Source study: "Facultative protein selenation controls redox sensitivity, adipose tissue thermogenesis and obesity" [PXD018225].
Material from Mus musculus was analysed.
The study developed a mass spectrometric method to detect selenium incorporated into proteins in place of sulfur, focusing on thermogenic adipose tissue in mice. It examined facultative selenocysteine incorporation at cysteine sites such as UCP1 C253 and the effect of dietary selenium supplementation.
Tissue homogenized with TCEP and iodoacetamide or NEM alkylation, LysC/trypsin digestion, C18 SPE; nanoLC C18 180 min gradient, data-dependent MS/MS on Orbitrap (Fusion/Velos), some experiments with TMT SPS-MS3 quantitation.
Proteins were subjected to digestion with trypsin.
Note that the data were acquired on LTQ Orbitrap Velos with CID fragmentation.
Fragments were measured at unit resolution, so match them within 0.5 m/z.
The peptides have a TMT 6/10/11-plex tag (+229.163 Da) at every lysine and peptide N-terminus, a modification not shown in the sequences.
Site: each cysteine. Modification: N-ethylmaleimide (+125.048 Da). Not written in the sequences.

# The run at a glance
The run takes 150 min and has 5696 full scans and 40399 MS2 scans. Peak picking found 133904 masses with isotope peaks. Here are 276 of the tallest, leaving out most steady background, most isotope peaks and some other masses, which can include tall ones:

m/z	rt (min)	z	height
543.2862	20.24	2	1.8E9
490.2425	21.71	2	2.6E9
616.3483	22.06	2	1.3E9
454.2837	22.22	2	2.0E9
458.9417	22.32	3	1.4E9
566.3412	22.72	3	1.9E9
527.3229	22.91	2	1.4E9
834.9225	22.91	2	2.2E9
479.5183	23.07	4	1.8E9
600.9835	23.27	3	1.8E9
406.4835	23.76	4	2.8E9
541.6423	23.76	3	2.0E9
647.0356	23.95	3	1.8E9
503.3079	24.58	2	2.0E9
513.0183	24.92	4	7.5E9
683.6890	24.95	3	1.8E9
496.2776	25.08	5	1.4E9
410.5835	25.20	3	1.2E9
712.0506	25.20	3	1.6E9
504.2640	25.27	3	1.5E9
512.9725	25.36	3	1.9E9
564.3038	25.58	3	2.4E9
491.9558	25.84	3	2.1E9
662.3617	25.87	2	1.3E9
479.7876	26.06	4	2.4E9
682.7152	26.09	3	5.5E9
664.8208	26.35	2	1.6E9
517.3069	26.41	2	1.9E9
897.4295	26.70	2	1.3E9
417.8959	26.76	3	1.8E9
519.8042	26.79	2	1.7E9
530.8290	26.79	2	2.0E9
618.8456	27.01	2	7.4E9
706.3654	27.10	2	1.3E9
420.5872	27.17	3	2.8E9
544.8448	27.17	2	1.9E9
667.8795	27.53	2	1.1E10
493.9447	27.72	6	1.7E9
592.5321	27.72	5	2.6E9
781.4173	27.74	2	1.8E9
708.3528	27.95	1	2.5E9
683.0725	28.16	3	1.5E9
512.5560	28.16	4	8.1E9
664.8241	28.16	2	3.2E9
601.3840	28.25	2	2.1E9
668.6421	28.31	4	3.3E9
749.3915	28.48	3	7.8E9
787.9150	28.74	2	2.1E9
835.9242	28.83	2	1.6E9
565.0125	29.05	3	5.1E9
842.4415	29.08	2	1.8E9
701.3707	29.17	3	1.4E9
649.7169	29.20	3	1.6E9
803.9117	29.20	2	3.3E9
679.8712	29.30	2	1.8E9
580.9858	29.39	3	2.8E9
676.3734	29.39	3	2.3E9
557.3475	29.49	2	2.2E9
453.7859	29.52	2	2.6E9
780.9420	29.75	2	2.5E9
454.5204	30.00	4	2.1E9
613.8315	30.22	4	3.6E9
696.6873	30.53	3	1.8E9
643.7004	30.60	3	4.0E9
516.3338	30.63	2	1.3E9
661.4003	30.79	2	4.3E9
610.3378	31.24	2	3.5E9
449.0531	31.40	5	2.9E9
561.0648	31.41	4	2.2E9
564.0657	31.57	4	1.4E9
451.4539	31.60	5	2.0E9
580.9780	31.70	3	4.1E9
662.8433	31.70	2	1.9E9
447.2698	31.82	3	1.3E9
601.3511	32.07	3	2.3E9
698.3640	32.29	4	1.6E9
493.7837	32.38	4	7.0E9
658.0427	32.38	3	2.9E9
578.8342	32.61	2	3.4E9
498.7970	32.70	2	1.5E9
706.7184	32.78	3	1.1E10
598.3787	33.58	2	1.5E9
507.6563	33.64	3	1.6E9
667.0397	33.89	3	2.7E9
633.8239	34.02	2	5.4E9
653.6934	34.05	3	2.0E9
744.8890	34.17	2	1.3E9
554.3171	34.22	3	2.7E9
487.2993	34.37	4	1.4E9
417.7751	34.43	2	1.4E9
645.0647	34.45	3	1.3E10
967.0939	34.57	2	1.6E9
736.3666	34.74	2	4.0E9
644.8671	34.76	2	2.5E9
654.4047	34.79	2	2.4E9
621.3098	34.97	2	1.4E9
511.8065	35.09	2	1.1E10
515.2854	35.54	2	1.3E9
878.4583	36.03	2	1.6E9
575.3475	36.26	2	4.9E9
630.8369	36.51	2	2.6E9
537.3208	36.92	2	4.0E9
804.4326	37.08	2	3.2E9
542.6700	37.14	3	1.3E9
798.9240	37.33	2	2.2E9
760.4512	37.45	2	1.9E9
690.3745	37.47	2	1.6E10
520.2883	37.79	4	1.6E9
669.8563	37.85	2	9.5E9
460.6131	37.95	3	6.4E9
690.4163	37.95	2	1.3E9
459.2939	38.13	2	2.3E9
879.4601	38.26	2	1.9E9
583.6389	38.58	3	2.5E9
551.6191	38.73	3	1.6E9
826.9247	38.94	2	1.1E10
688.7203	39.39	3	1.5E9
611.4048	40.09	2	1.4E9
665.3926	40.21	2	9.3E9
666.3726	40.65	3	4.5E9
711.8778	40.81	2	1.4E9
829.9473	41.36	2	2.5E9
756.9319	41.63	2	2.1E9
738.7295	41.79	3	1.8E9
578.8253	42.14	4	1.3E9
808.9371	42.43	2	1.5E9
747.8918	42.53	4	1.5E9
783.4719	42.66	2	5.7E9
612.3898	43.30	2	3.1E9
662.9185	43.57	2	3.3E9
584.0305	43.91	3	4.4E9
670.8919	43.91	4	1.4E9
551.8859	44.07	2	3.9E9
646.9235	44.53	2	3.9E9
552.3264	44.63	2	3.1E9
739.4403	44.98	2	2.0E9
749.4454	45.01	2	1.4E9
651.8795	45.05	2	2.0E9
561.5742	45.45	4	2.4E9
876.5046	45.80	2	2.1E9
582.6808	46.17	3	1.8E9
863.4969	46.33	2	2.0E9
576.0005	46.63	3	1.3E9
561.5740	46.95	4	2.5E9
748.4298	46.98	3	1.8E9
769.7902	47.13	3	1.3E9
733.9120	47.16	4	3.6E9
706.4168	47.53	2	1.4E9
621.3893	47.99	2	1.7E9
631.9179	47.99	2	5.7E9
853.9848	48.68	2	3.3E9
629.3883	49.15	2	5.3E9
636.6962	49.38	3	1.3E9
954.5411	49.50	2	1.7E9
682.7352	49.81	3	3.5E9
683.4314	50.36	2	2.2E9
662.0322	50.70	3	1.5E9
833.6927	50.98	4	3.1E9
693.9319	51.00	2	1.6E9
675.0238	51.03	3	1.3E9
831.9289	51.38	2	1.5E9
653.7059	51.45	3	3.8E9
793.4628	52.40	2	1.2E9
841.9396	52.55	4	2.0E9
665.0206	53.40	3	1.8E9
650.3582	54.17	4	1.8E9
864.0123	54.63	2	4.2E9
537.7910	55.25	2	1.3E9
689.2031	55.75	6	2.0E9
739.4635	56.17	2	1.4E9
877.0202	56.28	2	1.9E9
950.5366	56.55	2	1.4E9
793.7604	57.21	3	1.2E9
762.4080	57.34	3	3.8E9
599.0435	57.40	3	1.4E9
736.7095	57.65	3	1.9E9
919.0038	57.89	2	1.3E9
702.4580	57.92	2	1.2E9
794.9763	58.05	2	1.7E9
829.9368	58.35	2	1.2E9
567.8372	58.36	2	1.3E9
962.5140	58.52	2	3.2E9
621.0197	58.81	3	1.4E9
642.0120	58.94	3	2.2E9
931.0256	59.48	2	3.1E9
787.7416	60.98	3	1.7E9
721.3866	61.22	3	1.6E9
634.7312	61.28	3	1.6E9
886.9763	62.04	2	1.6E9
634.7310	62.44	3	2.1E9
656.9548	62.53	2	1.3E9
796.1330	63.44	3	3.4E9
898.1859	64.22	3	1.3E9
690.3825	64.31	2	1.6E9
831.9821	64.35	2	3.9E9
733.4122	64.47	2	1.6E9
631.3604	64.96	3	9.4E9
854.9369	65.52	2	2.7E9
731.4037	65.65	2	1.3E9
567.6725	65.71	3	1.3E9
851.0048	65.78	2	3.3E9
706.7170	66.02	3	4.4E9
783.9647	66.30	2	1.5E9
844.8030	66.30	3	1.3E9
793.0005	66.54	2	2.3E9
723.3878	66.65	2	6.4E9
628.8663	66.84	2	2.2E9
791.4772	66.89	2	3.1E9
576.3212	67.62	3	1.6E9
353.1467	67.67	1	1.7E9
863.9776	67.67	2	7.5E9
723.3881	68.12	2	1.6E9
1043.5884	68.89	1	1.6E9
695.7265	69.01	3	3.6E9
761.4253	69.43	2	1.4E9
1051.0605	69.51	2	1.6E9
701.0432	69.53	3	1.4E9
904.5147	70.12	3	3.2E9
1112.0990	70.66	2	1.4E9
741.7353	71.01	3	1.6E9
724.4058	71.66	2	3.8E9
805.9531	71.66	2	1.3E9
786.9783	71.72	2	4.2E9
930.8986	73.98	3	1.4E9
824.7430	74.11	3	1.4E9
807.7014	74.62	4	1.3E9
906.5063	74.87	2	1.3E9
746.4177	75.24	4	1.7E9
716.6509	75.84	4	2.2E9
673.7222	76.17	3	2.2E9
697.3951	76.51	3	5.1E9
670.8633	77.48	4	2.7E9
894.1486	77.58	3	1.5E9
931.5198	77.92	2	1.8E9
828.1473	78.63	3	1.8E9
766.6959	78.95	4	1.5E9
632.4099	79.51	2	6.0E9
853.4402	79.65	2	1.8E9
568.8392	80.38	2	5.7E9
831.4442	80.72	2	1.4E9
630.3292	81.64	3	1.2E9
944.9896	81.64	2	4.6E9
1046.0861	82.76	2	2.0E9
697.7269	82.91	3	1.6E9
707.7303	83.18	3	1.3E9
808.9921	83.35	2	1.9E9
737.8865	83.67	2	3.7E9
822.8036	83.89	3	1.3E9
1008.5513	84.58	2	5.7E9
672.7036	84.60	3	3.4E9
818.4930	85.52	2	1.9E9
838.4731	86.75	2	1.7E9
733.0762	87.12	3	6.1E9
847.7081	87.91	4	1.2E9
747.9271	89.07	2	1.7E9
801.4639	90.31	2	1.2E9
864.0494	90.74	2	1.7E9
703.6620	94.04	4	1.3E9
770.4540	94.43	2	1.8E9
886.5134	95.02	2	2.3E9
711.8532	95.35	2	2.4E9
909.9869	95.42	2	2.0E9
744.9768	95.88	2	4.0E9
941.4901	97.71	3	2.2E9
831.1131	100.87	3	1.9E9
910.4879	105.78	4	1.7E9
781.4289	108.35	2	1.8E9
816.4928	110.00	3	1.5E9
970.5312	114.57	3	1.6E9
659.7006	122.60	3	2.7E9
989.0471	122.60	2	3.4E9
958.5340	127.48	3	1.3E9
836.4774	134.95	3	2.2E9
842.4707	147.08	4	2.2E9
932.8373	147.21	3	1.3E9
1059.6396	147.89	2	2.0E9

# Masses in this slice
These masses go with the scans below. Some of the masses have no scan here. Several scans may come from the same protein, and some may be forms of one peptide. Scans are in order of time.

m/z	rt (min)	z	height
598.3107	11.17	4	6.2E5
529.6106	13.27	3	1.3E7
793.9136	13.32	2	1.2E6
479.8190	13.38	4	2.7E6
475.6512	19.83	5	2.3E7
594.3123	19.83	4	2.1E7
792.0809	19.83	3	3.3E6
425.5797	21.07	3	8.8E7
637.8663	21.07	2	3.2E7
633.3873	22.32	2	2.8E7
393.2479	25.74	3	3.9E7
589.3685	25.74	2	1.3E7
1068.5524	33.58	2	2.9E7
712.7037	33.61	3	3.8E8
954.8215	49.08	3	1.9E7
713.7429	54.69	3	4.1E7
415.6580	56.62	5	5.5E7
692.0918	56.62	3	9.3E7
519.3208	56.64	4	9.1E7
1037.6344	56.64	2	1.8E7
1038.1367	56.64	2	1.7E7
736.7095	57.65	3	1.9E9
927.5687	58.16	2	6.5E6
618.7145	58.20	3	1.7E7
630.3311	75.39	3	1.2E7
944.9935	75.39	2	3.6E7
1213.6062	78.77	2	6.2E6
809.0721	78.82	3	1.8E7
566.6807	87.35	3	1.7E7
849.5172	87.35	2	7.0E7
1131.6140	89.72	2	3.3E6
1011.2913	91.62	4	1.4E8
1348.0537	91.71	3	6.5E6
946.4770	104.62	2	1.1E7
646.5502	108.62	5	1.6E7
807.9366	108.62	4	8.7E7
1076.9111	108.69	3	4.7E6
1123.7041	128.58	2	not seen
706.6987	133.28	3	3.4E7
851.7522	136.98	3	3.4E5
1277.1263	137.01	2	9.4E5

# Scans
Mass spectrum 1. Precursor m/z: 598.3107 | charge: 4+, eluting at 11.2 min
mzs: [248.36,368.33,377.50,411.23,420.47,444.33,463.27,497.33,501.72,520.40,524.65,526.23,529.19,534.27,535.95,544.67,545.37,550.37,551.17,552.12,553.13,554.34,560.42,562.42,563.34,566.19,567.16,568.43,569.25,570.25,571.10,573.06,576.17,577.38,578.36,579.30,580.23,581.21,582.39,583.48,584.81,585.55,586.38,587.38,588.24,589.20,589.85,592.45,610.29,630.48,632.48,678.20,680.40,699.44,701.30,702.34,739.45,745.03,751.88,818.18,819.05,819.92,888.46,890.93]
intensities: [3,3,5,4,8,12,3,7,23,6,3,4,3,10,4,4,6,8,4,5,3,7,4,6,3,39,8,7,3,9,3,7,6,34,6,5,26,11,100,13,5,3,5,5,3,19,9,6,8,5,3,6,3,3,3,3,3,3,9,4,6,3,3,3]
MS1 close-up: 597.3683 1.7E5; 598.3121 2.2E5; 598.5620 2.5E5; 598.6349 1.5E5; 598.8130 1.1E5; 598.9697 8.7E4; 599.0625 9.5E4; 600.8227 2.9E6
Explained peaks:
y6: 610.29
y8: 888.46
b10^2: 751.88
b10^3: 501.72
y11^2 or b6^2: 566.19
Potential peptides:
1) SGVYKHEAGDMM[Oxidation]GGHAIR (prob. 0.60)
2) SGVYKHEAGDM[Oxidation]MGGHAIR (prob. 0.35)
The site of the modification is ambiguous.
Protein: Cathepsin B (Ctsb, P10605)

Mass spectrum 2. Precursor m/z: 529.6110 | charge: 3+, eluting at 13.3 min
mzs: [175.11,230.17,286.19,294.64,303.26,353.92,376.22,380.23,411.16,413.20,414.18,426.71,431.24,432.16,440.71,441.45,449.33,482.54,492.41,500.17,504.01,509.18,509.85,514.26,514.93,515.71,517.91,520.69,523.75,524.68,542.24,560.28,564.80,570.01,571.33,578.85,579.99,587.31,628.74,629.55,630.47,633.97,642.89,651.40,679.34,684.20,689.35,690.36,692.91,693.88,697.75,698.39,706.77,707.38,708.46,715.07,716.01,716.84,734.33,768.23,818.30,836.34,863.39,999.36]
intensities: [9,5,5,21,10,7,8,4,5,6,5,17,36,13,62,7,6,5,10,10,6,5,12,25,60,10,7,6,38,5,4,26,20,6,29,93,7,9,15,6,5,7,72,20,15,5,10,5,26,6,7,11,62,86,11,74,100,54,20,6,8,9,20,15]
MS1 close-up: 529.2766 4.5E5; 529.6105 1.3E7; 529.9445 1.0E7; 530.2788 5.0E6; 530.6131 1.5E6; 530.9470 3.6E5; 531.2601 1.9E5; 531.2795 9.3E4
Explained peaks:
y1: 175.11
y3: 431.24
y4: 560.28
y5: 707.38
y6: 836.34
y7: 999.36
y7^2: 500.17
y9^2: 628.74
b3^2: 294.64
b4^2: 376.22
b5^2: 440.71
b6^2: 514.26
b8^2: 642.89
b9^2: 706.77
y2-NH3: 286.19
y3-H2O: 413.20
y4-H2O: 542.24
y5-H2O: 689.35
b3-NH3: 571.33
b4-NH3: 734.33
y2 or a1: 303.26
precursor-H2O^3: 523.75
y3 13C: 432.16
y5 13C: 708.46
Potential peptides:
1) TTRYEFEQQR (prob. 0.99)
Protein: NAD kinase 2, mitochondrial (Nadk2, Q8C5H8)

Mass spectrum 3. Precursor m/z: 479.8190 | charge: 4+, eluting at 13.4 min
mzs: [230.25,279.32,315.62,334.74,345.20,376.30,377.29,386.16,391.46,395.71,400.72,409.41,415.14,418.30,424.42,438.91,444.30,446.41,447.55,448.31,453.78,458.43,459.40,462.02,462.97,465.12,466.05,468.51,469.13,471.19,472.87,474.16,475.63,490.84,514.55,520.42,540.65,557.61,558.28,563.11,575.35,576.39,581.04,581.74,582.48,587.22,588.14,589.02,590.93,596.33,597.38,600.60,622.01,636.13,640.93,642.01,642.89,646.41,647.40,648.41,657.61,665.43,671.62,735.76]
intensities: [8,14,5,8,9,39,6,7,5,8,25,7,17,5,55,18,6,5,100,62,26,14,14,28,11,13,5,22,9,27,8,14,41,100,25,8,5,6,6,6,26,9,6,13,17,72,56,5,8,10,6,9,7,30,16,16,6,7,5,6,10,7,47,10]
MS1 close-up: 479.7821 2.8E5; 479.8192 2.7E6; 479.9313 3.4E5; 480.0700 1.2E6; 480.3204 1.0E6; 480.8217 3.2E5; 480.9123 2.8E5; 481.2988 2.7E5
Explained peaks:
y1: 376.30
y2: 447.55
y3: 575.35
y4: 646.41
y7^2: 458.43
y9^2: 665.43
b1: 587.22
b5^2: 600.60
b6^2: 636.13
b6^3: 424.42
b7^2: 671.62
b8^2: 735.76
b8^3: 490.84
b9^3: 514.55
b5^3 or y6-H2O^2: 400.72
precursor-H2O^4: 475.63
y1 13C: 377.29
y3 13C: 576.39
Potential peptides:
1) KKGPTAAQAK (prob. 0.99)
Protein: Endothelial differentiation-related factor 1 (Edf1, Q9JMG1)

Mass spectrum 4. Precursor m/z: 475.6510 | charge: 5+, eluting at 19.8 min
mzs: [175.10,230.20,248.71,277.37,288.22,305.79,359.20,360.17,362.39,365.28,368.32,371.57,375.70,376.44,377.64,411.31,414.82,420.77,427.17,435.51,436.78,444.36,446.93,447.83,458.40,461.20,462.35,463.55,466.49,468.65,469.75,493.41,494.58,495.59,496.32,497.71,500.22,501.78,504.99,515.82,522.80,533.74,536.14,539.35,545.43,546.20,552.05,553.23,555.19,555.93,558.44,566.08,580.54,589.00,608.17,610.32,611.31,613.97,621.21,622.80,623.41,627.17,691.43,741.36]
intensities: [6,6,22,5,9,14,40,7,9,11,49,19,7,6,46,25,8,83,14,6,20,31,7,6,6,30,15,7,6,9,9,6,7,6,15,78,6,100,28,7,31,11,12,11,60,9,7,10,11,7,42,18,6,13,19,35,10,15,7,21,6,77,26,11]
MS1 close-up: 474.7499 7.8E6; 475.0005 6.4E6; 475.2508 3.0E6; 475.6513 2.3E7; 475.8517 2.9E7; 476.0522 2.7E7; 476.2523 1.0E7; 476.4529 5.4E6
Explained peaks:
y1: 175.10
y2: 288.22
y3: 359.20
y4: 496.32
y4^2: 248.71
y5: 553.23
y6: 610.32
y6^2: 305.79
y7: 741.36
y8^2: 436.78
y10^2: 522.80
y11^2: 558.44
y12^2: 622.80
y13^2: 691.43
b5^2: 497.71
b6^2: 566.08
b10^3: 501.78
b11^3: 545.43
b14^3: 627.17
y3 13C: 360.17
y6 13C: 611.31
Potential peptides:
1) SGVYKHEAGDMMGGHAIR (prob. 0.99)
Protein: Cathepsin B (Ctsb, P10605)

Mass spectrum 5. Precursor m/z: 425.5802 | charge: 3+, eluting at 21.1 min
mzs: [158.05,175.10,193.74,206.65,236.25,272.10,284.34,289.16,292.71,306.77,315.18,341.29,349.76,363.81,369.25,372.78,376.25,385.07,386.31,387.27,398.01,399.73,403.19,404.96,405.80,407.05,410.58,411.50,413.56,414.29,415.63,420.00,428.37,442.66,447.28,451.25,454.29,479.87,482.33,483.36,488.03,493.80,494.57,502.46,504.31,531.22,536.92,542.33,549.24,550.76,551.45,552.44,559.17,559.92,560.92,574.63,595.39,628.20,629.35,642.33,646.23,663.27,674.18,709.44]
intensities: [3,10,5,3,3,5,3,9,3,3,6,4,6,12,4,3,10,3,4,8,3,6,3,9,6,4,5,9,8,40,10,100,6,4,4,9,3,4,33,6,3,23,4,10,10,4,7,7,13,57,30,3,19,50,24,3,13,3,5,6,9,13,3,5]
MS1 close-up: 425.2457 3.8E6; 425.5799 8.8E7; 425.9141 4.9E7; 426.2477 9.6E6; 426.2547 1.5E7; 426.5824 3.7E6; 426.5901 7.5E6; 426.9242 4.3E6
Explained peaks:
y1: 175.10
y2: 289.16
y4: 549.24
y5: 663.27
b1: 386.31
b4^2: 363.81
b6^2: 493.80
b7^2: 550.76
y1-NH3: 158.05
y2-NH3: 272.10
y3-NH3: 403.19
y5-NH3: 646.23
b2-NH3: 482.33
b3-NH3: 595.39
b2-NH3 13C: 483.36
Potential peptides:
1) RLLNEMNR (prob. 0.99)
Protein: Dipeptidase 1 (Dpep1, P31428)

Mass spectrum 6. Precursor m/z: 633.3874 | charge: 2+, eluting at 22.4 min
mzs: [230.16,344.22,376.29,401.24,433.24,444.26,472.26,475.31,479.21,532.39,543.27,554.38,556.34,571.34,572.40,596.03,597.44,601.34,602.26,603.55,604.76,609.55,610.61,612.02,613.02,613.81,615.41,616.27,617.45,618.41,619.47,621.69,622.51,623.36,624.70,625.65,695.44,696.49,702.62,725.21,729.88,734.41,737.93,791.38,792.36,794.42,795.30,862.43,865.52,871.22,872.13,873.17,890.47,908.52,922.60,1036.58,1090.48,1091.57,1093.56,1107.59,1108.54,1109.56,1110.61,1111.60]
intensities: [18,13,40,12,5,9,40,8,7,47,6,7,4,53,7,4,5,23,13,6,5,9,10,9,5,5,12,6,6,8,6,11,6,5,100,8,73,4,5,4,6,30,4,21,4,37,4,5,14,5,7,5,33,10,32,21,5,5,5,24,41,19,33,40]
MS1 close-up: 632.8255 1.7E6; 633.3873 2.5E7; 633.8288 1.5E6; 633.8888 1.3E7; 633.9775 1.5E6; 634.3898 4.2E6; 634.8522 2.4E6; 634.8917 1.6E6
Explained peaks:
y1: 376.29
y2: 475.31
y3: 532.39
y4: 695.44
y5: 794.42
y6: 865.52
y6^2: 433.24
y7: 922.60
b1: 344.22
b2: 401.24
b3: 472.26
b4: 571.34
b5: 734.41
b6: 791.38
b7: 890.47
b4-NH3: 554.38
a3: 444.26
precursor-H2O^2: 624.70
b4 13C: 572.40
y4 13C: 696.49
b6 13C: 792.36
y5 13C: 795.30
Potential peptides:
1) NGAVYGVK (prob. 0.99)
Protein: Peroxisomal membrane protein 4 (Pxmp4, Q9JJW0)

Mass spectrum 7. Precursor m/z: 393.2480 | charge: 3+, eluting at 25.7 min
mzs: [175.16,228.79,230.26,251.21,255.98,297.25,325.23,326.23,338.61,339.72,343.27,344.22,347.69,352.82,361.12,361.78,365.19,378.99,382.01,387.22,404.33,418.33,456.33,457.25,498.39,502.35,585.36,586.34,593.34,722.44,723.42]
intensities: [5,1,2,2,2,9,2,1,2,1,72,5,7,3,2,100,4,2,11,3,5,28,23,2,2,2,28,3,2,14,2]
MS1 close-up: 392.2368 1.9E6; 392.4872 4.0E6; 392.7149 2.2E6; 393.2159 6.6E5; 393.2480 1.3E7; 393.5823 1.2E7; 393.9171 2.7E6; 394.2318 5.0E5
Explained peaks:
y1: 175.16
y5: 593.34
y5^2: 297.25
b3: 585.36
y3-H2O: 325.23
y3 or b1: 343.27
y6^2 or b4^2: 361.78
b5^2 or y7^2: 418.33
y4 or b2: 456.33
y6 or b4: 722.44
precursor-H2O^3: 387.22
b3 13C: 586.34
Potential peptides:
1) ILEHLPAR (prob. 0.99)
Protein: Patatin-like phospholipase domain-containing protein 2 (Pnpla2, Q8BJ56)

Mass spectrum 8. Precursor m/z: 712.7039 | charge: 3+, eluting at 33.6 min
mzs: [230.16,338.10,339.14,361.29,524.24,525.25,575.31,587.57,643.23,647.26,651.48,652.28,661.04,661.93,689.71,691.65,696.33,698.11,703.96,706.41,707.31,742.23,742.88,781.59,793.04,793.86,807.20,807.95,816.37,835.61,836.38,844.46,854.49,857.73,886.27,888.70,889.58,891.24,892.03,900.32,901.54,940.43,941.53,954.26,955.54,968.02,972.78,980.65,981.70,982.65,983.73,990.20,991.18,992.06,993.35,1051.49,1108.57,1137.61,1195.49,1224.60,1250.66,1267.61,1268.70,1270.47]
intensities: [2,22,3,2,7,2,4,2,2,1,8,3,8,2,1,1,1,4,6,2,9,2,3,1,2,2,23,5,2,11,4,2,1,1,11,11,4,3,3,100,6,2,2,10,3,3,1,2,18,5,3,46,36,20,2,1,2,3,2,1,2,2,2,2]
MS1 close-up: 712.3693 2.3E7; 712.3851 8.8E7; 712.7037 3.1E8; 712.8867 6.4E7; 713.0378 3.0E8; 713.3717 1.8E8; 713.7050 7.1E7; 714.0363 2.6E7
Explained peaks:
y2: 338.10
y4: 524.24
y8^2: 651.48
y12^2: 888.70
b3: 575.31
b7^2: 661.04
b9^2: 807.20
b11^2: 900.32
b12^2: 981.70
b10^2 or b5: 835.61
y4 13C: 525.25
Potential peptides:
1) MTIMEQKYEGEYR (prob. 0.99)
Protein: ATP-binding cassette sub-family D member 3 (Abcd3, P55096)

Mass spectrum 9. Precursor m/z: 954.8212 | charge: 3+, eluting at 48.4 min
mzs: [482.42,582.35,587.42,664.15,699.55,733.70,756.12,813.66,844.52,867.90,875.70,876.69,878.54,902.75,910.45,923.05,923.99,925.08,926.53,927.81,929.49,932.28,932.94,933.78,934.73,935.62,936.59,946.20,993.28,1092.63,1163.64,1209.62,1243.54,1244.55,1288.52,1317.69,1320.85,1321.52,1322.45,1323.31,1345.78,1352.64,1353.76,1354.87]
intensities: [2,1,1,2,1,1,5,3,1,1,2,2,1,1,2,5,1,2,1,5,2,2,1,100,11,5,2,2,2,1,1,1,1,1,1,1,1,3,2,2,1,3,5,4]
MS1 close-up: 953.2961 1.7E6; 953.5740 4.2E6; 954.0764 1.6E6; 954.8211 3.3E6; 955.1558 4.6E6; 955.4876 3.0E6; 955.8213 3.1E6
Explained peaks:
y7^2: 664.15
y9^2: 756.12
y10^2: 813.66
b9: 1352.64
Potential peptides:
1) M[Oxidation]QMLEDEDDLAYAETEKK (prob. 0.60)
2) MQM[Oxidation]LEDEDDLAYAETEKK (prob. 0.25)
The site of the modification is ambiguous.
Protein: Cytoplasmic dynein 1 heavy chain 1 (Dync1h1, Q9JHU4)

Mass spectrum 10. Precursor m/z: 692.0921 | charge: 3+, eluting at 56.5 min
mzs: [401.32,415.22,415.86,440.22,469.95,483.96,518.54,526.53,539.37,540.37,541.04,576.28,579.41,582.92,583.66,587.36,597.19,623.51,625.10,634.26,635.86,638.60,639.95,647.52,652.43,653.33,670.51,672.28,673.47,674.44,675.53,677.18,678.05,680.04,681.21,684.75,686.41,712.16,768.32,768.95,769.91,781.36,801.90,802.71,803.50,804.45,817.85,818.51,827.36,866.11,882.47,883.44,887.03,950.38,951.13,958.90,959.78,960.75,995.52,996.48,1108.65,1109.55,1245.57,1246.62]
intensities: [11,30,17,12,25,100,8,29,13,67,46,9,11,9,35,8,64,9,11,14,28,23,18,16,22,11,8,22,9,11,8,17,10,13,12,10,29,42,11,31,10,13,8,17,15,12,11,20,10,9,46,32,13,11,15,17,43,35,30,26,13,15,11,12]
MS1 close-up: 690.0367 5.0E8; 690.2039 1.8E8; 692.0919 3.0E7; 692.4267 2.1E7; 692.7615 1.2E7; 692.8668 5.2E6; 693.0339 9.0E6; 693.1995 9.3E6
Explained peaks:
y3: 440.22
y4: 539.37
y5: 652.43
y6: 781.36
y7: 882.47
y8: 995.52
y9: 1108.65
y10: 1245.57
y10^2: 623.51
b1: 587.36
b3^2: 415.22
b4^2: 483.96
b5^2: 540.37
b6^2: 597.19
b7^2: 647.52
b8^2: 712.16
b9^2: 768.95
b10^2: 818.51
b11^2: 887.03
b7-H2O^2: 638.60
b12^3 or y5-H2O: 634.26
precursor-H2O^3: 686.41
y5 13C: 653.33
y7 13C: 883.44
Potential peptides:
1) KLEHLITELVHQR (prob. 0.99)
Protein: Cytoplasmic dynein 1 heavy chain 1 (Dync1h1, Q9JHU4)

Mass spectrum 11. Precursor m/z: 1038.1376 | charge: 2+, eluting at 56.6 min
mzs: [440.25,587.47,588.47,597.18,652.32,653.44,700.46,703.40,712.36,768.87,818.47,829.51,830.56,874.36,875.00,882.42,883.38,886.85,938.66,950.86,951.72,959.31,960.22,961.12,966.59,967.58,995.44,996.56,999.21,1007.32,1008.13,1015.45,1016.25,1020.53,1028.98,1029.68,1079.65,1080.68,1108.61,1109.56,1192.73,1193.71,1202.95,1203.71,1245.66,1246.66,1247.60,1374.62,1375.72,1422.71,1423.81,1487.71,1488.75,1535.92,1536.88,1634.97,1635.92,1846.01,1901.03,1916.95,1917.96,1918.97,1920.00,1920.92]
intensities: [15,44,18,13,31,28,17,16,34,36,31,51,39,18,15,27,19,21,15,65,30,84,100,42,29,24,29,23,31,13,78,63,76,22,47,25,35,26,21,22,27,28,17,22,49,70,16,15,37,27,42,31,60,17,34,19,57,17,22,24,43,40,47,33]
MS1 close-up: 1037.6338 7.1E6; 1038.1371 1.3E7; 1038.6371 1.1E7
Explained peaks:
y3: 440.25
y5: 652.32
y7: 882.42
y8: 995.44
y9: 1108.61
y10: 1245.66
y11: 1374.62
y12: 1487.71
b1: 587.47
b2: 700.46
b3: 829.51
b4: 966.59
b5: 1079.65
b6: 1192.73
b6^2: 597.18
b8: 1422.71
b9: 1535.92
b10: 1634.97
b11^2: 886.85
a4: 938.66
precursor-H2O^2: 1028.98
b1 13C: 588.47
y7 13C: 883.38
y8 13C: 996.56
b5 13C: 1080.68
Potential peptides:
1) KLEHLITELVHQR at M+1 (prob. 0.99)
Protein: Cytoplasmic dynein 1 heavy chain 1 (Dync1h1, Q9JHU4)

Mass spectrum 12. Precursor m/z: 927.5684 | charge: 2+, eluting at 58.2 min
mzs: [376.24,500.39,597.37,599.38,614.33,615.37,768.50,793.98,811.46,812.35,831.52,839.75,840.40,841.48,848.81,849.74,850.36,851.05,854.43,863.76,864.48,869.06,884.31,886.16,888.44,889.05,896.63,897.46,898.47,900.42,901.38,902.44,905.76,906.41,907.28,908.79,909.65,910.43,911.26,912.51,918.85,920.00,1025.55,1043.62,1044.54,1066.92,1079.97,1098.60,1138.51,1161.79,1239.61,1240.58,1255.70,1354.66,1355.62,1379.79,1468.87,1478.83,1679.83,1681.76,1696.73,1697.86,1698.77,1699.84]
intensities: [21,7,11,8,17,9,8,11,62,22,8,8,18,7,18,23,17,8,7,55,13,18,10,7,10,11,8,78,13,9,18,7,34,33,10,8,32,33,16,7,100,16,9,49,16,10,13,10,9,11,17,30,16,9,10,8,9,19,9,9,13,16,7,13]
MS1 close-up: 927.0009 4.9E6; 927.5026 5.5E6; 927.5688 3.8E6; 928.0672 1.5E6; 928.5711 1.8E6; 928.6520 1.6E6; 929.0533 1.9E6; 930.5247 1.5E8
Explained peaks:
y1: 376.24
y7: 1043.62
y9: 1255.70
y10: 1354.66
y11: 1468.87
b2: 500.39
b3: 599.38
b5: 811.46
b7: 1025.55
b8: 1138.51
b10: 1379.79
b11: 1478.83
precursor-H2O^2: 918.85
b5 13C: 812.35
y7 13C: 1044.54
Potential peptides:
1) RNVPDDVLQLVK (prob. 0.99)
Protein: Dipeptidase 1 (Dpep1, P31428)

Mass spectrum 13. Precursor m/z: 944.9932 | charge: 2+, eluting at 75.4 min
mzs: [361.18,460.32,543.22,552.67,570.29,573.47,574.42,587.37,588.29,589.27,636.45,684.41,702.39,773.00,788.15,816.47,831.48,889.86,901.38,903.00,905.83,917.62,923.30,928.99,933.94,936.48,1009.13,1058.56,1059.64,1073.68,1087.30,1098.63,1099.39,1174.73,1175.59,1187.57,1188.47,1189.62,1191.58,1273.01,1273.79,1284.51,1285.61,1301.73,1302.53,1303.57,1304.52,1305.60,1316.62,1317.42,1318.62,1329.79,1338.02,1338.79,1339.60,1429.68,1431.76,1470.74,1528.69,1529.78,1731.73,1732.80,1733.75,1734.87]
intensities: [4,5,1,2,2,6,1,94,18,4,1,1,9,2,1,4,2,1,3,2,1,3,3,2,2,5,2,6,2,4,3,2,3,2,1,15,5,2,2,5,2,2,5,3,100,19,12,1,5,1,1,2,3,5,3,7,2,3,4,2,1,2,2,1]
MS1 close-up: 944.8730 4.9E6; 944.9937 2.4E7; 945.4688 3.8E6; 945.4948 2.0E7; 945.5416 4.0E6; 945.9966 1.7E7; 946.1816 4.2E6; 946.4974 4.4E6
Explained peaks:
y5: 587.37
y7: 831.48
y11: 1316.62
y12: 1429.68
y13: 1528.69
b1: 361.18
b2: 460.32
b3: 573.47
b5: 816.47
b7: 1058.56
b9: 1302.53
b11: 1470.74
y5-NH3: 570.29
b9-NH3: 1285.61
a6: 917.62
y6 or b4: 702.39
y10 or b8: 1187.57
b3 13C: 574.42
y5 13C: 588.29
b7 13C: 1059.64
b9 13C: 1303.57
y13 13C: 1529.78
Potential peptides:
1) MVIENELEDPAIMR (prob. 0.99)
Protein: Protein PAT1 homolog 1 (Patl1, Q3TC46)

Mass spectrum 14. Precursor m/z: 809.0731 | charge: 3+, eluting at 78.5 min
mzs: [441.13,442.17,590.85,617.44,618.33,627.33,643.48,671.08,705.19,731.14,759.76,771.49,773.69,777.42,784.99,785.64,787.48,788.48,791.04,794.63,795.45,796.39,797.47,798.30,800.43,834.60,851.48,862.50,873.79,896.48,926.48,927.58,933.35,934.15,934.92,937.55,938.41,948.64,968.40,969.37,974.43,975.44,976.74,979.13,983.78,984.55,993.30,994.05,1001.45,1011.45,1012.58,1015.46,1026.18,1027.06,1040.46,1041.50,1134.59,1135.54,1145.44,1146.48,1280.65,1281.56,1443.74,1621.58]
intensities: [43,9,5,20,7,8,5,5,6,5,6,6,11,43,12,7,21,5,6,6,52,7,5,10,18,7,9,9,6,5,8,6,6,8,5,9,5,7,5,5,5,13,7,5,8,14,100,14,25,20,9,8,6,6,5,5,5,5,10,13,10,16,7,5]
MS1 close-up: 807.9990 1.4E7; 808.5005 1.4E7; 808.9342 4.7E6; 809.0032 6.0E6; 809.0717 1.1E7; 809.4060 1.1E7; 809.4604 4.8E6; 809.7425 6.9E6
Explained peaks:
y3: 441.13
y10: 1145.44
b8: 896.48
b9: 1011.45
b12: 1280.65
b19^2: 993.30
y3 13C: 442.17
b9 13C: 1012.58
Potential peptides:
1) APASPTAADPATPQDPPGLPPC (prob. 0.60)
Protein: Patatin-like phospholipase domain-containing protein 2 (Pnpla2, Q8BJ56), if the peptide is right

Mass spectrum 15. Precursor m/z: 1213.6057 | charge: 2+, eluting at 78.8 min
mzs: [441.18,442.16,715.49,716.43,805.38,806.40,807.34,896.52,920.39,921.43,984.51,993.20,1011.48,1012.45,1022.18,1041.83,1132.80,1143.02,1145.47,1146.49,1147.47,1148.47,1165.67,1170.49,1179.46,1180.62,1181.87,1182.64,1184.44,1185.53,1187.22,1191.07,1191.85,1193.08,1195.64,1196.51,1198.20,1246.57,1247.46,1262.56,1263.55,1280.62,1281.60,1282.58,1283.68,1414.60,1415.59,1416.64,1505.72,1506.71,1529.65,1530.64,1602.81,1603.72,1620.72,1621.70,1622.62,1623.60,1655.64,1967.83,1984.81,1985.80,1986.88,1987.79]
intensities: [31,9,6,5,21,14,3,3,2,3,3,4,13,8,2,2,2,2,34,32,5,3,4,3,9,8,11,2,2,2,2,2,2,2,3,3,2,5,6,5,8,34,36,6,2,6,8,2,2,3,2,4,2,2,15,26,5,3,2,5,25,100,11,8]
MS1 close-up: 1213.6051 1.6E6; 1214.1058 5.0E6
Explained peaks:
y7: 805.38
y8: 920.39
y10: 1145.47
y11: 1246.57
y13: 1414.60
y14: 1529.65
b8: 896.52
b9: 1011.48
b11: 1179.46
b12: 1280.62
b14: 1505.72
b15: 1620.72
b19: 1984.81
b12-H2O: 1262.56
b12-NH3: 1263.55
b15-H2O: 1602.81
b15-NH3: 1603.72
b19-NH3: 1967.83
y3 or a3: 441.18
b9 13C: 1012.45
b11 13C: 1180.62
Potential peptides:
1) APASPTAADPATPQDPPGLPPC at M+1 (prob. 0.90)
Protein: Patatin-like phospholipase domain-containing protein 2 (Pnpla2, Q8BJ56)

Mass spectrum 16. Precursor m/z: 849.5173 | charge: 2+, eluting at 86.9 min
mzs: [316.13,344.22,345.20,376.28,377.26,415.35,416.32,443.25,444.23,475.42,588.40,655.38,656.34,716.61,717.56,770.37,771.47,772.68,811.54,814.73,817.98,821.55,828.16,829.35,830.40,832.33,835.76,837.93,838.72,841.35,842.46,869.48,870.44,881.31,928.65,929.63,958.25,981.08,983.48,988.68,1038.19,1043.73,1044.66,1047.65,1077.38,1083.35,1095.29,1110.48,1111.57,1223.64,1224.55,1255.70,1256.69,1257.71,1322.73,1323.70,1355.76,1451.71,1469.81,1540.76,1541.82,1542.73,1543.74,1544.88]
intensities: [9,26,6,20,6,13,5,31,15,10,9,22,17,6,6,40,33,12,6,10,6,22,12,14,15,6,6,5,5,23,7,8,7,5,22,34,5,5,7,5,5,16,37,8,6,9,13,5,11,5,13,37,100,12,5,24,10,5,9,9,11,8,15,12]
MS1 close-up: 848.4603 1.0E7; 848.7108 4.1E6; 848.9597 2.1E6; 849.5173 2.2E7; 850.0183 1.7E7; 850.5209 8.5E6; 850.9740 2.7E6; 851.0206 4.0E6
Compared with scan 12, this peptide measures about 156.10 Da lighter. The peaks in common include scan 12's y1, y7 and y9. Moved by the same mass: that scan's b2 to 344.22 (b1 here), b3 to 443.25 (b2 here), b5 to 655.38 (b4 here), b7 to 869.48 (b6 here), b10 to 1223.64 (b9 here).
Explained peaks:
y1: 376.28
y2: 475.42
y3: 588.40
y4: 716.61
y6: 928.65
y7: 1043.73
y9: 1255.70
b1: 344.22
b2: 443.25
b4: 655.38
b5: 770.37
b6: 869.48
b8: 1110.48
b9: 1223.64
b10: 1322.73
y5-H2O: 811.54
a1: 316.13
a2 or y5^2: 415.35
y1 13C: 377.26
Potential peptides:
1) NVPDDVLQLVK (prob. 0.99)
Protein: Dipeptidase 1 (Dpep1, P31428)

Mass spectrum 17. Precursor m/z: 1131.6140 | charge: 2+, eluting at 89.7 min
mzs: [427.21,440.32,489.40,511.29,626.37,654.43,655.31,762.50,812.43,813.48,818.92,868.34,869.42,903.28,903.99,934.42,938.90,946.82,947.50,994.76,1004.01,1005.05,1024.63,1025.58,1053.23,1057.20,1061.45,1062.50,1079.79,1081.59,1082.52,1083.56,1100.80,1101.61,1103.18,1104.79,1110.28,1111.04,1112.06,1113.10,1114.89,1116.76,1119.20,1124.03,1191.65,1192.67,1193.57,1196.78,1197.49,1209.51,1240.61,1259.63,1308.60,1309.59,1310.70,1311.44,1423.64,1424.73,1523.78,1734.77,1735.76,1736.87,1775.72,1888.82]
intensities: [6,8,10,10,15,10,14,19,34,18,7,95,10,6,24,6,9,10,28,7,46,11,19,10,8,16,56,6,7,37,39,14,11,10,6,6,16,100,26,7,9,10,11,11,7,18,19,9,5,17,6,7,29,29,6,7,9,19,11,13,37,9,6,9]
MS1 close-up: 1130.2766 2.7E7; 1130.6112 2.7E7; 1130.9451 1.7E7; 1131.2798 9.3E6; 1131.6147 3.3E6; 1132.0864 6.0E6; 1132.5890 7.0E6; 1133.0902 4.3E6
Explained peaks: no assignments
Potential peptides: unassigned

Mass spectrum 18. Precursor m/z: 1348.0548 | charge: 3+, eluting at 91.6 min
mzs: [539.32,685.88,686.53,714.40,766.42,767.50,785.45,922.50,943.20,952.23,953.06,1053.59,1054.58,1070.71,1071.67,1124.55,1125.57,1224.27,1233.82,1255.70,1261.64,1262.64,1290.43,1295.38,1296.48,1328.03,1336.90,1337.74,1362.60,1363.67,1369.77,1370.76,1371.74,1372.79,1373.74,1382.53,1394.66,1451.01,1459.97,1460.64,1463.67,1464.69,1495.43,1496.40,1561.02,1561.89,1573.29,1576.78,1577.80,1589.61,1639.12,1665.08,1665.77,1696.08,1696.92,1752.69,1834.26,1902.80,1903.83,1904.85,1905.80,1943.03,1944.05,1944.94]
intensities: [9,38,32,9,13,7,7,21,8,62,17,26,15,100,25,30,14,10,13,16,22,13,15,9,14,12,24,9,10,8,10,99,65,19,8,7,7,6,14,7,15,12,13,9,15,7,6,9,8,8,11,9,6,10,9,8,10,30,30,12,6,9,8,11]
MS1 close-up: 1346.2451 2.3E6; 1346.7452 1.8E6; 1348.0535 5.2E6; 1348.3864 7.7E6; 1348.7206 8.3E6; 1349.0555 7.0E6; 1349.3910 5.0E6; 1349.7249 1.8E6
Explained peaks:
y2: 539.32
y4: 766.42
y6: 922.50
y7: 1053.59
y8: 1124.55
y9: 1261.64
y10: 1362.60
y11: 1463.67
y12: 1576.78
y15: 1902.80
y15^2: 952.23
y21^2: 1336.90
y22^2: 1394.66
y23^2: 1573.29
y25^2: 1665.08
b6: 714.40
b7: 785.45
b9: 1255.70
b10: 1370.76
b10^2: 685.88
b16^2: 1070.71
b20^2: 1290.43
b23^2: 1459.97
b24^2: 1495.43
b25^2: 1561.02
b26^2: 1589.61
b27^2: 1639.12
b28^2: 1696.08
b29^2: 1752.69
b30^2: 1834.26
y15-H2O^2: 943.20
b19^2 or y29^3: 1233.82
y4 13C: 767.50
y7 13C: 1054.58
y8 13C: 1125.57
y9 13C: 1262.64
y10 13C: 1363.67
b10 13C: 1371.74
y11 13C: 1464.69
y12 13C: 1577.80
y15 13C: 1903.83
Potential peptides:
1) GGVAAEALKDPEVCTDPTQLTTHAMGVNIYK (prob. 0.99)
Protein: Large ribosomal subunit protein mL54 (Mrpl54, Q9CPW3)

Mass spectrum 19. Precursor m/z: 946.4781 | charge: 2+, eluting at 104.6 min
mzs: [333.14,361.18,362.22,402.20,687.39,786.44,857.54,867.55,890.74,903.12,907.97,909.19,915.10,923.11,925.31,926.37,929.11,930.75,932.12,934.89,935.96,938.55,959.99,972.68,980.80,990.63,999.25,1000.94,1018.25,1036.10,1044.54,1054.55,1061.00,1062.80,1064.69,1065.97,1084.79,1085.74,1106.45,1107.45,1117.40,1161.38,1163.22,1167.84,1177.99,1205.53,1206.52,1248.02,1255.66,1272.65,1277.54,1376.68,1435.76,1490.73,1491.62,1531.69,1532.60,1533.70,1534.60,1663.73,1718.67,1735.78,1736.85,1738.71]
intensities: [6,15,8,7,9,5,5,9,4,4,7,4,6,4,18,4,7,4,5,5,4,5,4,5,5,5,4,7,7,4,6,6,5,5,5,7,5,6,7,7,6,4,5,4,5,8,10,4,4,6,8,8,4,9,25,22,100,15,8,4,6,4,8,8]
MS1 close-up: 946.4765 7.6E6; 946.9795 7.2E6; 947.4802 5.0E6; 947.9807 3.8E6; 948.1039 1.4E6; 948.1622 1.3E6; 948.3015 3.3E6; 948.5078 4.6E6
Explained peaks:
y3: 402.20
y6: 687.39
y7: 786.44
y8: 857.54
y12: 1531.69
b1: 361.18
b6: 1106.45
b7: 1205.53
b10: 1490.73
a1: 333.14
Potential peptides:
1) MPYCWAVAVDNLR (prob. 0.90)
Protein: NAD kinase 2, mitochondrial (Nadk2, Q8C5H8)

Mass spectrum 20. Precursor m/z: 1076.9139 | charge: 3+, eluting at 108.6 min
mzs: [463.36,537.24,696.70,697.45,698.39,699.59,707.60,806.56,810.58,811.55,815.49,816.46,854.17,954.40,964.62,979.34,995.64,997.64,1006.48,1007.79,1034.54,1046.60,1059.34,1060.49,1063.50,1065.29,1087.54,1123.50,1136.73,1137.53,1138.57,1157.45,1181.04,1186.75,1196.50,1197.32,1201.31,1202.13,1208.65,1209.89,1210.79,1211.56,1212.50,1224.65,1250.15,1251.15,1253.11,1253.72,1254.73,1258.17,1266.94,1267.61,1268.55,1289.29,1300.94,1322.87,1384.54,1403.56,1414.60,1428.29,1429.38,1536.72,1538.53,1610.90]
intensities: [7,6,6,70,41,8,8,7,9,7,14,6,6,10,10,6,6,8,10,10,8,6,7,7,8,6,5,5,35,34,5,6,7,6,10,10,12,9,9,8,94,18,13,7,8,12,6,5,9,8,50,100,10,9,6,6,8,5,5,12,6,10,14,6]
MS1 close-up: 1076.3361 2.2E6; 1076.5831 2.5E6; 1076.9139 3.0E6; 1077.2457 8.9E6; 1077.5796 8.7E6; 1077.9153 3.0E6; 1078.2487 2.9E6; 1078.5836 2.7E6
Explained peaks:
y2: 463.36
y4: 697.45
b3: 815.49
b8^2: 707.60
b13^2: 1006.48
b15^2: 1136.73
b17^2: 1266.94
b16-H2O^2: 1201.31
y5 or y11^2: 810.58
b12-H2O^2 or b12-NH3^2: 954.40
b5-H2O or b13-H2O^2: 997.64
b14-H2O^2 or b14-NH3^2: 1063.50
y4 13C: 698.39
b3 13C: 816.46
Potential peptides:
1) KLDSLGLCPVSCSMEFIPHSK (prob. 0.90)
Protein: Translational activator of cytochrome c oxidase 1 (Taco1, Q8K0Z7)

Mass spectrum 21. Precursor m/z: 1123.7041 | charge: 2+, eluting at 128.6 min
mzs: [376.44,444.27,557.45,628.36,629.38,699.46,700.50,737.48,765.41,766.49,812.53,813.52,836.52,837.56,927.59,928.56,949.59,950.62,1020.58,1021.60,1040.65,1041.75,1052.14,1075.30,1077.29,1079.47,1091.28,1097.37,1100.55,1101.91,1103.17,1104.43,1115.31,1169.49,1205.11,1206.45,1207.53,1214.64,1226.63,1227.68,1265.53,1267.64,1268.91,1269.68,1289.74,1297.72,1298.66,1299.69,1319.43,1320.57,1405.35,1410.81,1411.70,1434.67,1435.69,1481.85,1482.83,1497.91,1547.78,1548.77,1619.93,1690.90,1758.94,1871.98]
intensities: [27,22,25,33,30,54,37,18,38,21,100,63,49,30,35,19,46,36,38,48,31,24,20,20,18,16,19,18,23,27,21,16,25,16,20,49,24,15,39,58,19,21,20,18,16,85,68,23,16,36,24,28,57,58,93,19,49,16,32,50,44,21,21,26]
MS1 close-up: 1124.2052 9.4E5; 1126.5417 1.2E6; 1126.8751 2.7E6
Explained peaks:
y4: 699.46
y5: 812.53
y6: 927.59
y7: 1040.65
y9: 1226.63
y10: 1297.72
y11: 1410.81
y12: 1481.85
b2: 444.27
b3: 557.45
b4: 628.36
b5: 765.41
b6: 836.52
b7: 949.59
b8: 1020.58
b12: 1434.67
b13: 1547.78
a5: 737.48
b5 13C: 766.49
y5 13C: 813.52
b6 13C: 837.56
y6 13C: 928.56
b7 13C: 950.62
y7 13C: 1041.75
y10 13C: 1298.66
Potential peptides:
1) TLLAHAIAGELDLPILK (prob. 0.99)
Protein: Nuclear valosin-containing protein-like (Nvl, Q9DBY8)

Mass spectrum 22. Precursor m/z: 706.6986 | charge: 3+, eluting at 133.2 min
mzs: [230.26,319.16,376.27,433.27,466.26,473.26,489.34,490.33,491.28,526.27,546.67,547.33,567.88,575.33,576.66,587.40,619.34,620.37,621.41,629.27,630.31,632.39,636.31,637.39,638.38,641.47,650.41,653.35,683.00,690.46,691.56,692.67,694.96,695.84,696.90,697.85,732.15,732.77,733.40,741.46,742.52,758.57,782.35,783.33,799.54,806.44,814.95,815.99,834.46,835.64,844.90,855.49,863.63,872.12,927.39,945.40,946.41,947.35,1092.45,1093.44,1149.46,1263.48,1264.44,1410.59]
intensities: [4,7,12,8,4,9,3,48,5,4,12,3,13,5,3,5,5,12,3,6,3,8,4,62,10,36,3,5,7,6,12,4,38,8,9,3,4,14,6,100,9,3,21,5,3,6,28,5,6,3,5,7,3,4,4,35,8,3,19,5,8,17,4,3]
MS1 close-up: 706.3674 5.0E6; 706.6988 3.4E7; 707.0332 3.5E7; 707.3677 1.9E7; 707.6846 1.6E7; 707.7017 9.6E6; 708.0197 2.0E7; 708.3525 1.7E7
Explained peaks:
y1: 376.27
y2: 490.33
y3: 637.39
y3^2: 319.16
y5: 855.49
y8^2: 587.40
y10^2: 733.40
b3: 653.35
b4: 782.35
b5: 945.40
b6: 1092.45
b6^2: 546.67
b7: 1149.46
b7^2: 575.33
b8: 1263.48
b8^2: 632.39
b9: 1410.59
b10^2: 741.46
b11^2: 814.95
y3-H2O: 619.34
y3-NH3: 620.37
y4-H2O: 690.46
b5-H2O: 927.39
b9-H2O^2: 696.90
y2-NH3 or b5^2: 473.26
y2 13C: 491.28
y3-NH3 13C: 621.41
y3 13C: 638.38
b4 13C: 783.33
b5 13C: 946.41
b6 13C: 1093.44
b8 13C: 1264.44
Potential peptides:
1) EFFEYFGNFAFNK (prob. 0.99)
Protein: Poly(A) RNA polymerase, mitochondrial (Mtpap, Q9D0D3)

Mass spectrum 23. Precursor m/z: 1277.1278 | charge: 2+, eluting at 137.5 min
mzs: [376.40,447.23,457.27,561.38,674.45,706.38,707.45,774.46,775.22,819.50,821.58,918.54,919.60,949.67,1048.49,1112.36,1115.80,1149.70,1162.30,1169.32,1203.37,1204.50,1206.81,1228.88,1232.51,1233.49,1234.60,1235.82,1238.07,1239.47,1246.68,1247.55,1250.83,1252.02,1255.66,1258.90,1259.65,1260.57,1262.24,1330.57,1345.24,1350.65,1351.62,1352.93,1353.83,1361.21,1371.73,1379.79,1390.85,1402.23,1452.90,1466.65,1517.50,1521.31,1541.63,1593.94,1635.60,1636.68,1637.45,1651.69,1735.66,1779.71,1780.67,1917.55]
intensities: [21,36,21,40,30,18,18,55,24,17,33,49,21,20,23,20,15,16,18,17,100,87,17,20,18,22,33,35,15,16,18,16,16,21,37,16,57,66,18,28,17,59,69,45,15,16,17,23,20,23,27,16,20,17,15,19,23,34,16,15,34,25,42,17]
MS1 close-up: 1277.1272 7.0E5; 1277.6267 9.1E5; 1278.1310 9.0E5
Explained peaks:
y1: 376.40
y5: 706.38
y6: 819.50
y7: 918.54
y10: 1350.65
y12: 1593.94
y14: 1779.71
b5: 774.46
b9: 1203.37
b12: 1635.60
y7 13C: 919.60
b9 13C: 1204.50
Potential peptides:
1) EGGWDSVQDWMDVLSGGEK (prob. 0.90)
Protein: ATP-binding cassette sub-family D member 3 (Abcd3, P55096)

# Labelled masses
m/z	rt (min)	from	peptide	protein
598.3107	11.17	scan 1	SGVYKHEAGDMM[Oxidation]GGHAIR (site uncertain)	Ctsb
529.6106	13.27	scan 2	TTRYEFEQQR	Nadk2
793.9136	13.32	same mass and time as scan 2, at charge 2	TTRYEFEQQR	Nadk2
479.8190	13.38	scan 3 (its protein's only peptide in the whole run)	KKGPTAAQAK	Edf1 (rests on one peptide)
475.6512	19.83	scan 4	SGVYKHEAGDMMGGHAIR	Ctsb
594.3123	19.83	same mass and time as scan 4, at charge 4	SGVYKHEAGDMMGGHAIR	Ctsb
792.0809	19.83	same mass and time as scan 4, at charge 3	SGVYKHEAGDMMGGHAIR	Ctsb
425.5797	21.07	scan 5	RLLNEMNR	Dpep1
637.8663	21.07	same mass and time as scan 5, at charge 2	RLLNEMNR	Dpep1
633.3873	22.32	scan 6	NGAVYGVK	Pxmp4
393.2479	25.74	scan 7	ILEHLPAR	Pnpla2
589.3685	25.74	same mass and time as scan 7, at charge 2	ILEHLPAR	Pnpla2
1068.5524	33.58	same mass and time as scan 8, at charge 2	MTIMEQKYEGEYR	Abcd3
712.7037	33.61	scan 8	MTIMEQKYEGEYR	Abcd3
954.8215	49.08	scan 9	M[Oxidation]QMLEDEDDLAYAETEKK (site uncertain)	Dync1h1
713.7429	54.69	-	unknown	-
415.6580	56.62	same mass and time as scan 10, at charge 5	KLEHLITELVHQR	Dync1h1
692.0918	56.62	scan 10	KLEHLITELVHQR	Dync1h1
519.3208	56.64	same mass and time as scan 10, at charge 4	KLEHLITELVHQR	Dync1h1
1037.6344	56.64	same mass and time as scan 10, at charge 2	KLEHLITELVHQR	Dync1h1
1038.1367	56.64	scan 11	KLEHLITELVHQR at M+1	Dync1h1
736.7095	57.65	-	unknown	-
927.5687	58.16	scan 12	RNVPDDVLQLVK	Dpep1
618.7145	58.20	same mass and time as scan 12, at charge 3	RNVPDDVLQLVK	Dpep1
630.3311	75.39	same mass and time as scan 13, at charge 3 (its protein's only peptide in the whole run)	MVIENELEDPAIMR	Patl1 (rests on one peptide)
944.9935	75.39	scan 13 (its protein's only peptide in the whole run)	MVIENELEDPAIMR	Patl1 (rests on one peptide)
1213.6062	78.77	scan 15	APASPTAADPATPQDPPGLPPC at M+1	Pnpla2
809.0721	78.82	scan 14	APASPTAADPATPQDPPGLPPC (uncertain)	Pnpla2, if the peptide is right
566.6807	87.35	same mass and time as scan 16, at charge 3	NVPDDVLQLVK	Dpep1
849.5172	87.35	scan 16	NVPDDVLQLVK	Dpep1
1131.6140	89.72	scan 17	unknown	-
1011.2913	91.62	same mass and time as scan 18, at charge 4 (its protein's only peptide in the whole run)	GGVAAEALKDPEVCTDPTQLTTHAMGVNIYK	Mrpl54 (rests on one peptide)
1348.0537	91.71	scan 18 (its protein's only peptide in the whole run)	GGVAAEALKDPEVCTDPTQLTTHAMGVNIYK	Mrpl54 (rests on one peptide)
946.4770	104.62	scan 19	MPYCWAVAVDNLR	Nadk2
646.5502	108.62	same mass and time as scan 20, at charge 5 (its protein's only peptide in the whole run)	KLDSLGLCPVSCSMEFIPHSK	Taco1 (rests on one peptide)
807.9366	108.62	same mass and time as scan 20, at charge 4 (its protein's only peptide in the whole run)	KLDSLGLCPVSCSMEFIPHSK	Taco1 (rests on one peptide)
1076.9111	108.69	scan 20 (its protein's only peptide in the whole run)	KLDSLGLCPVSCSMEFIPHSK	Taco1 (rests on one peptide)
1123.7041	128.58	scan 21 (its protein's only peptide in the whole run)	TLLAHAIAGELDLPILK	Nvl (rests on one peptide)
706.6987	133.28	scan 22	EFFEYFGNFAFNK	Mtpap
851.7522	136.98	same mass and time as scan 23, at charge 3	EGGWDSVQDWMDVLSGGEK	Abcd3
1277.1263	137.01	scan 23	EGGWDSVQDWMDVLSGGEK	Abcd3

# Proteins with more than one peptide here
- Scans 2 and 19: 2 peptides of NAD kinase 2, mitochondrial (Nadk2, Q8C5H8). These scans cover residues 65-74 and 276-288 of its 452 residues.
- Scans 5, 12 and 16: 3 peptides of Dipeptidase 1 (Dpep1, P31428). These scans cover residues 198-205 and 246-257 of its 410 residues.
- Scans 7 and 15: 2 peptides of Patatin-like phospholipase domain-containing protein 2 (Pnpla2, Q8BJ56). These scans cover residues 298-305 and 465-486 of its 486 residues. Scan 14 may belong here too.
- Scans 8 and 23: 2 peptides of ATP-binding cassette sub-family D member 3 (Abcd3, P55096). These scans cover residues 254-266 and 558-576 of its 659 residues.
- Scans 9, 10 and 11: 2 peptides of Cytoplasmic dynein 1 heavy chain 1 (Dync1h1, Q9JHU4). These scans cover residues 1805-1817 and 4344-4361 of its 4644 residues.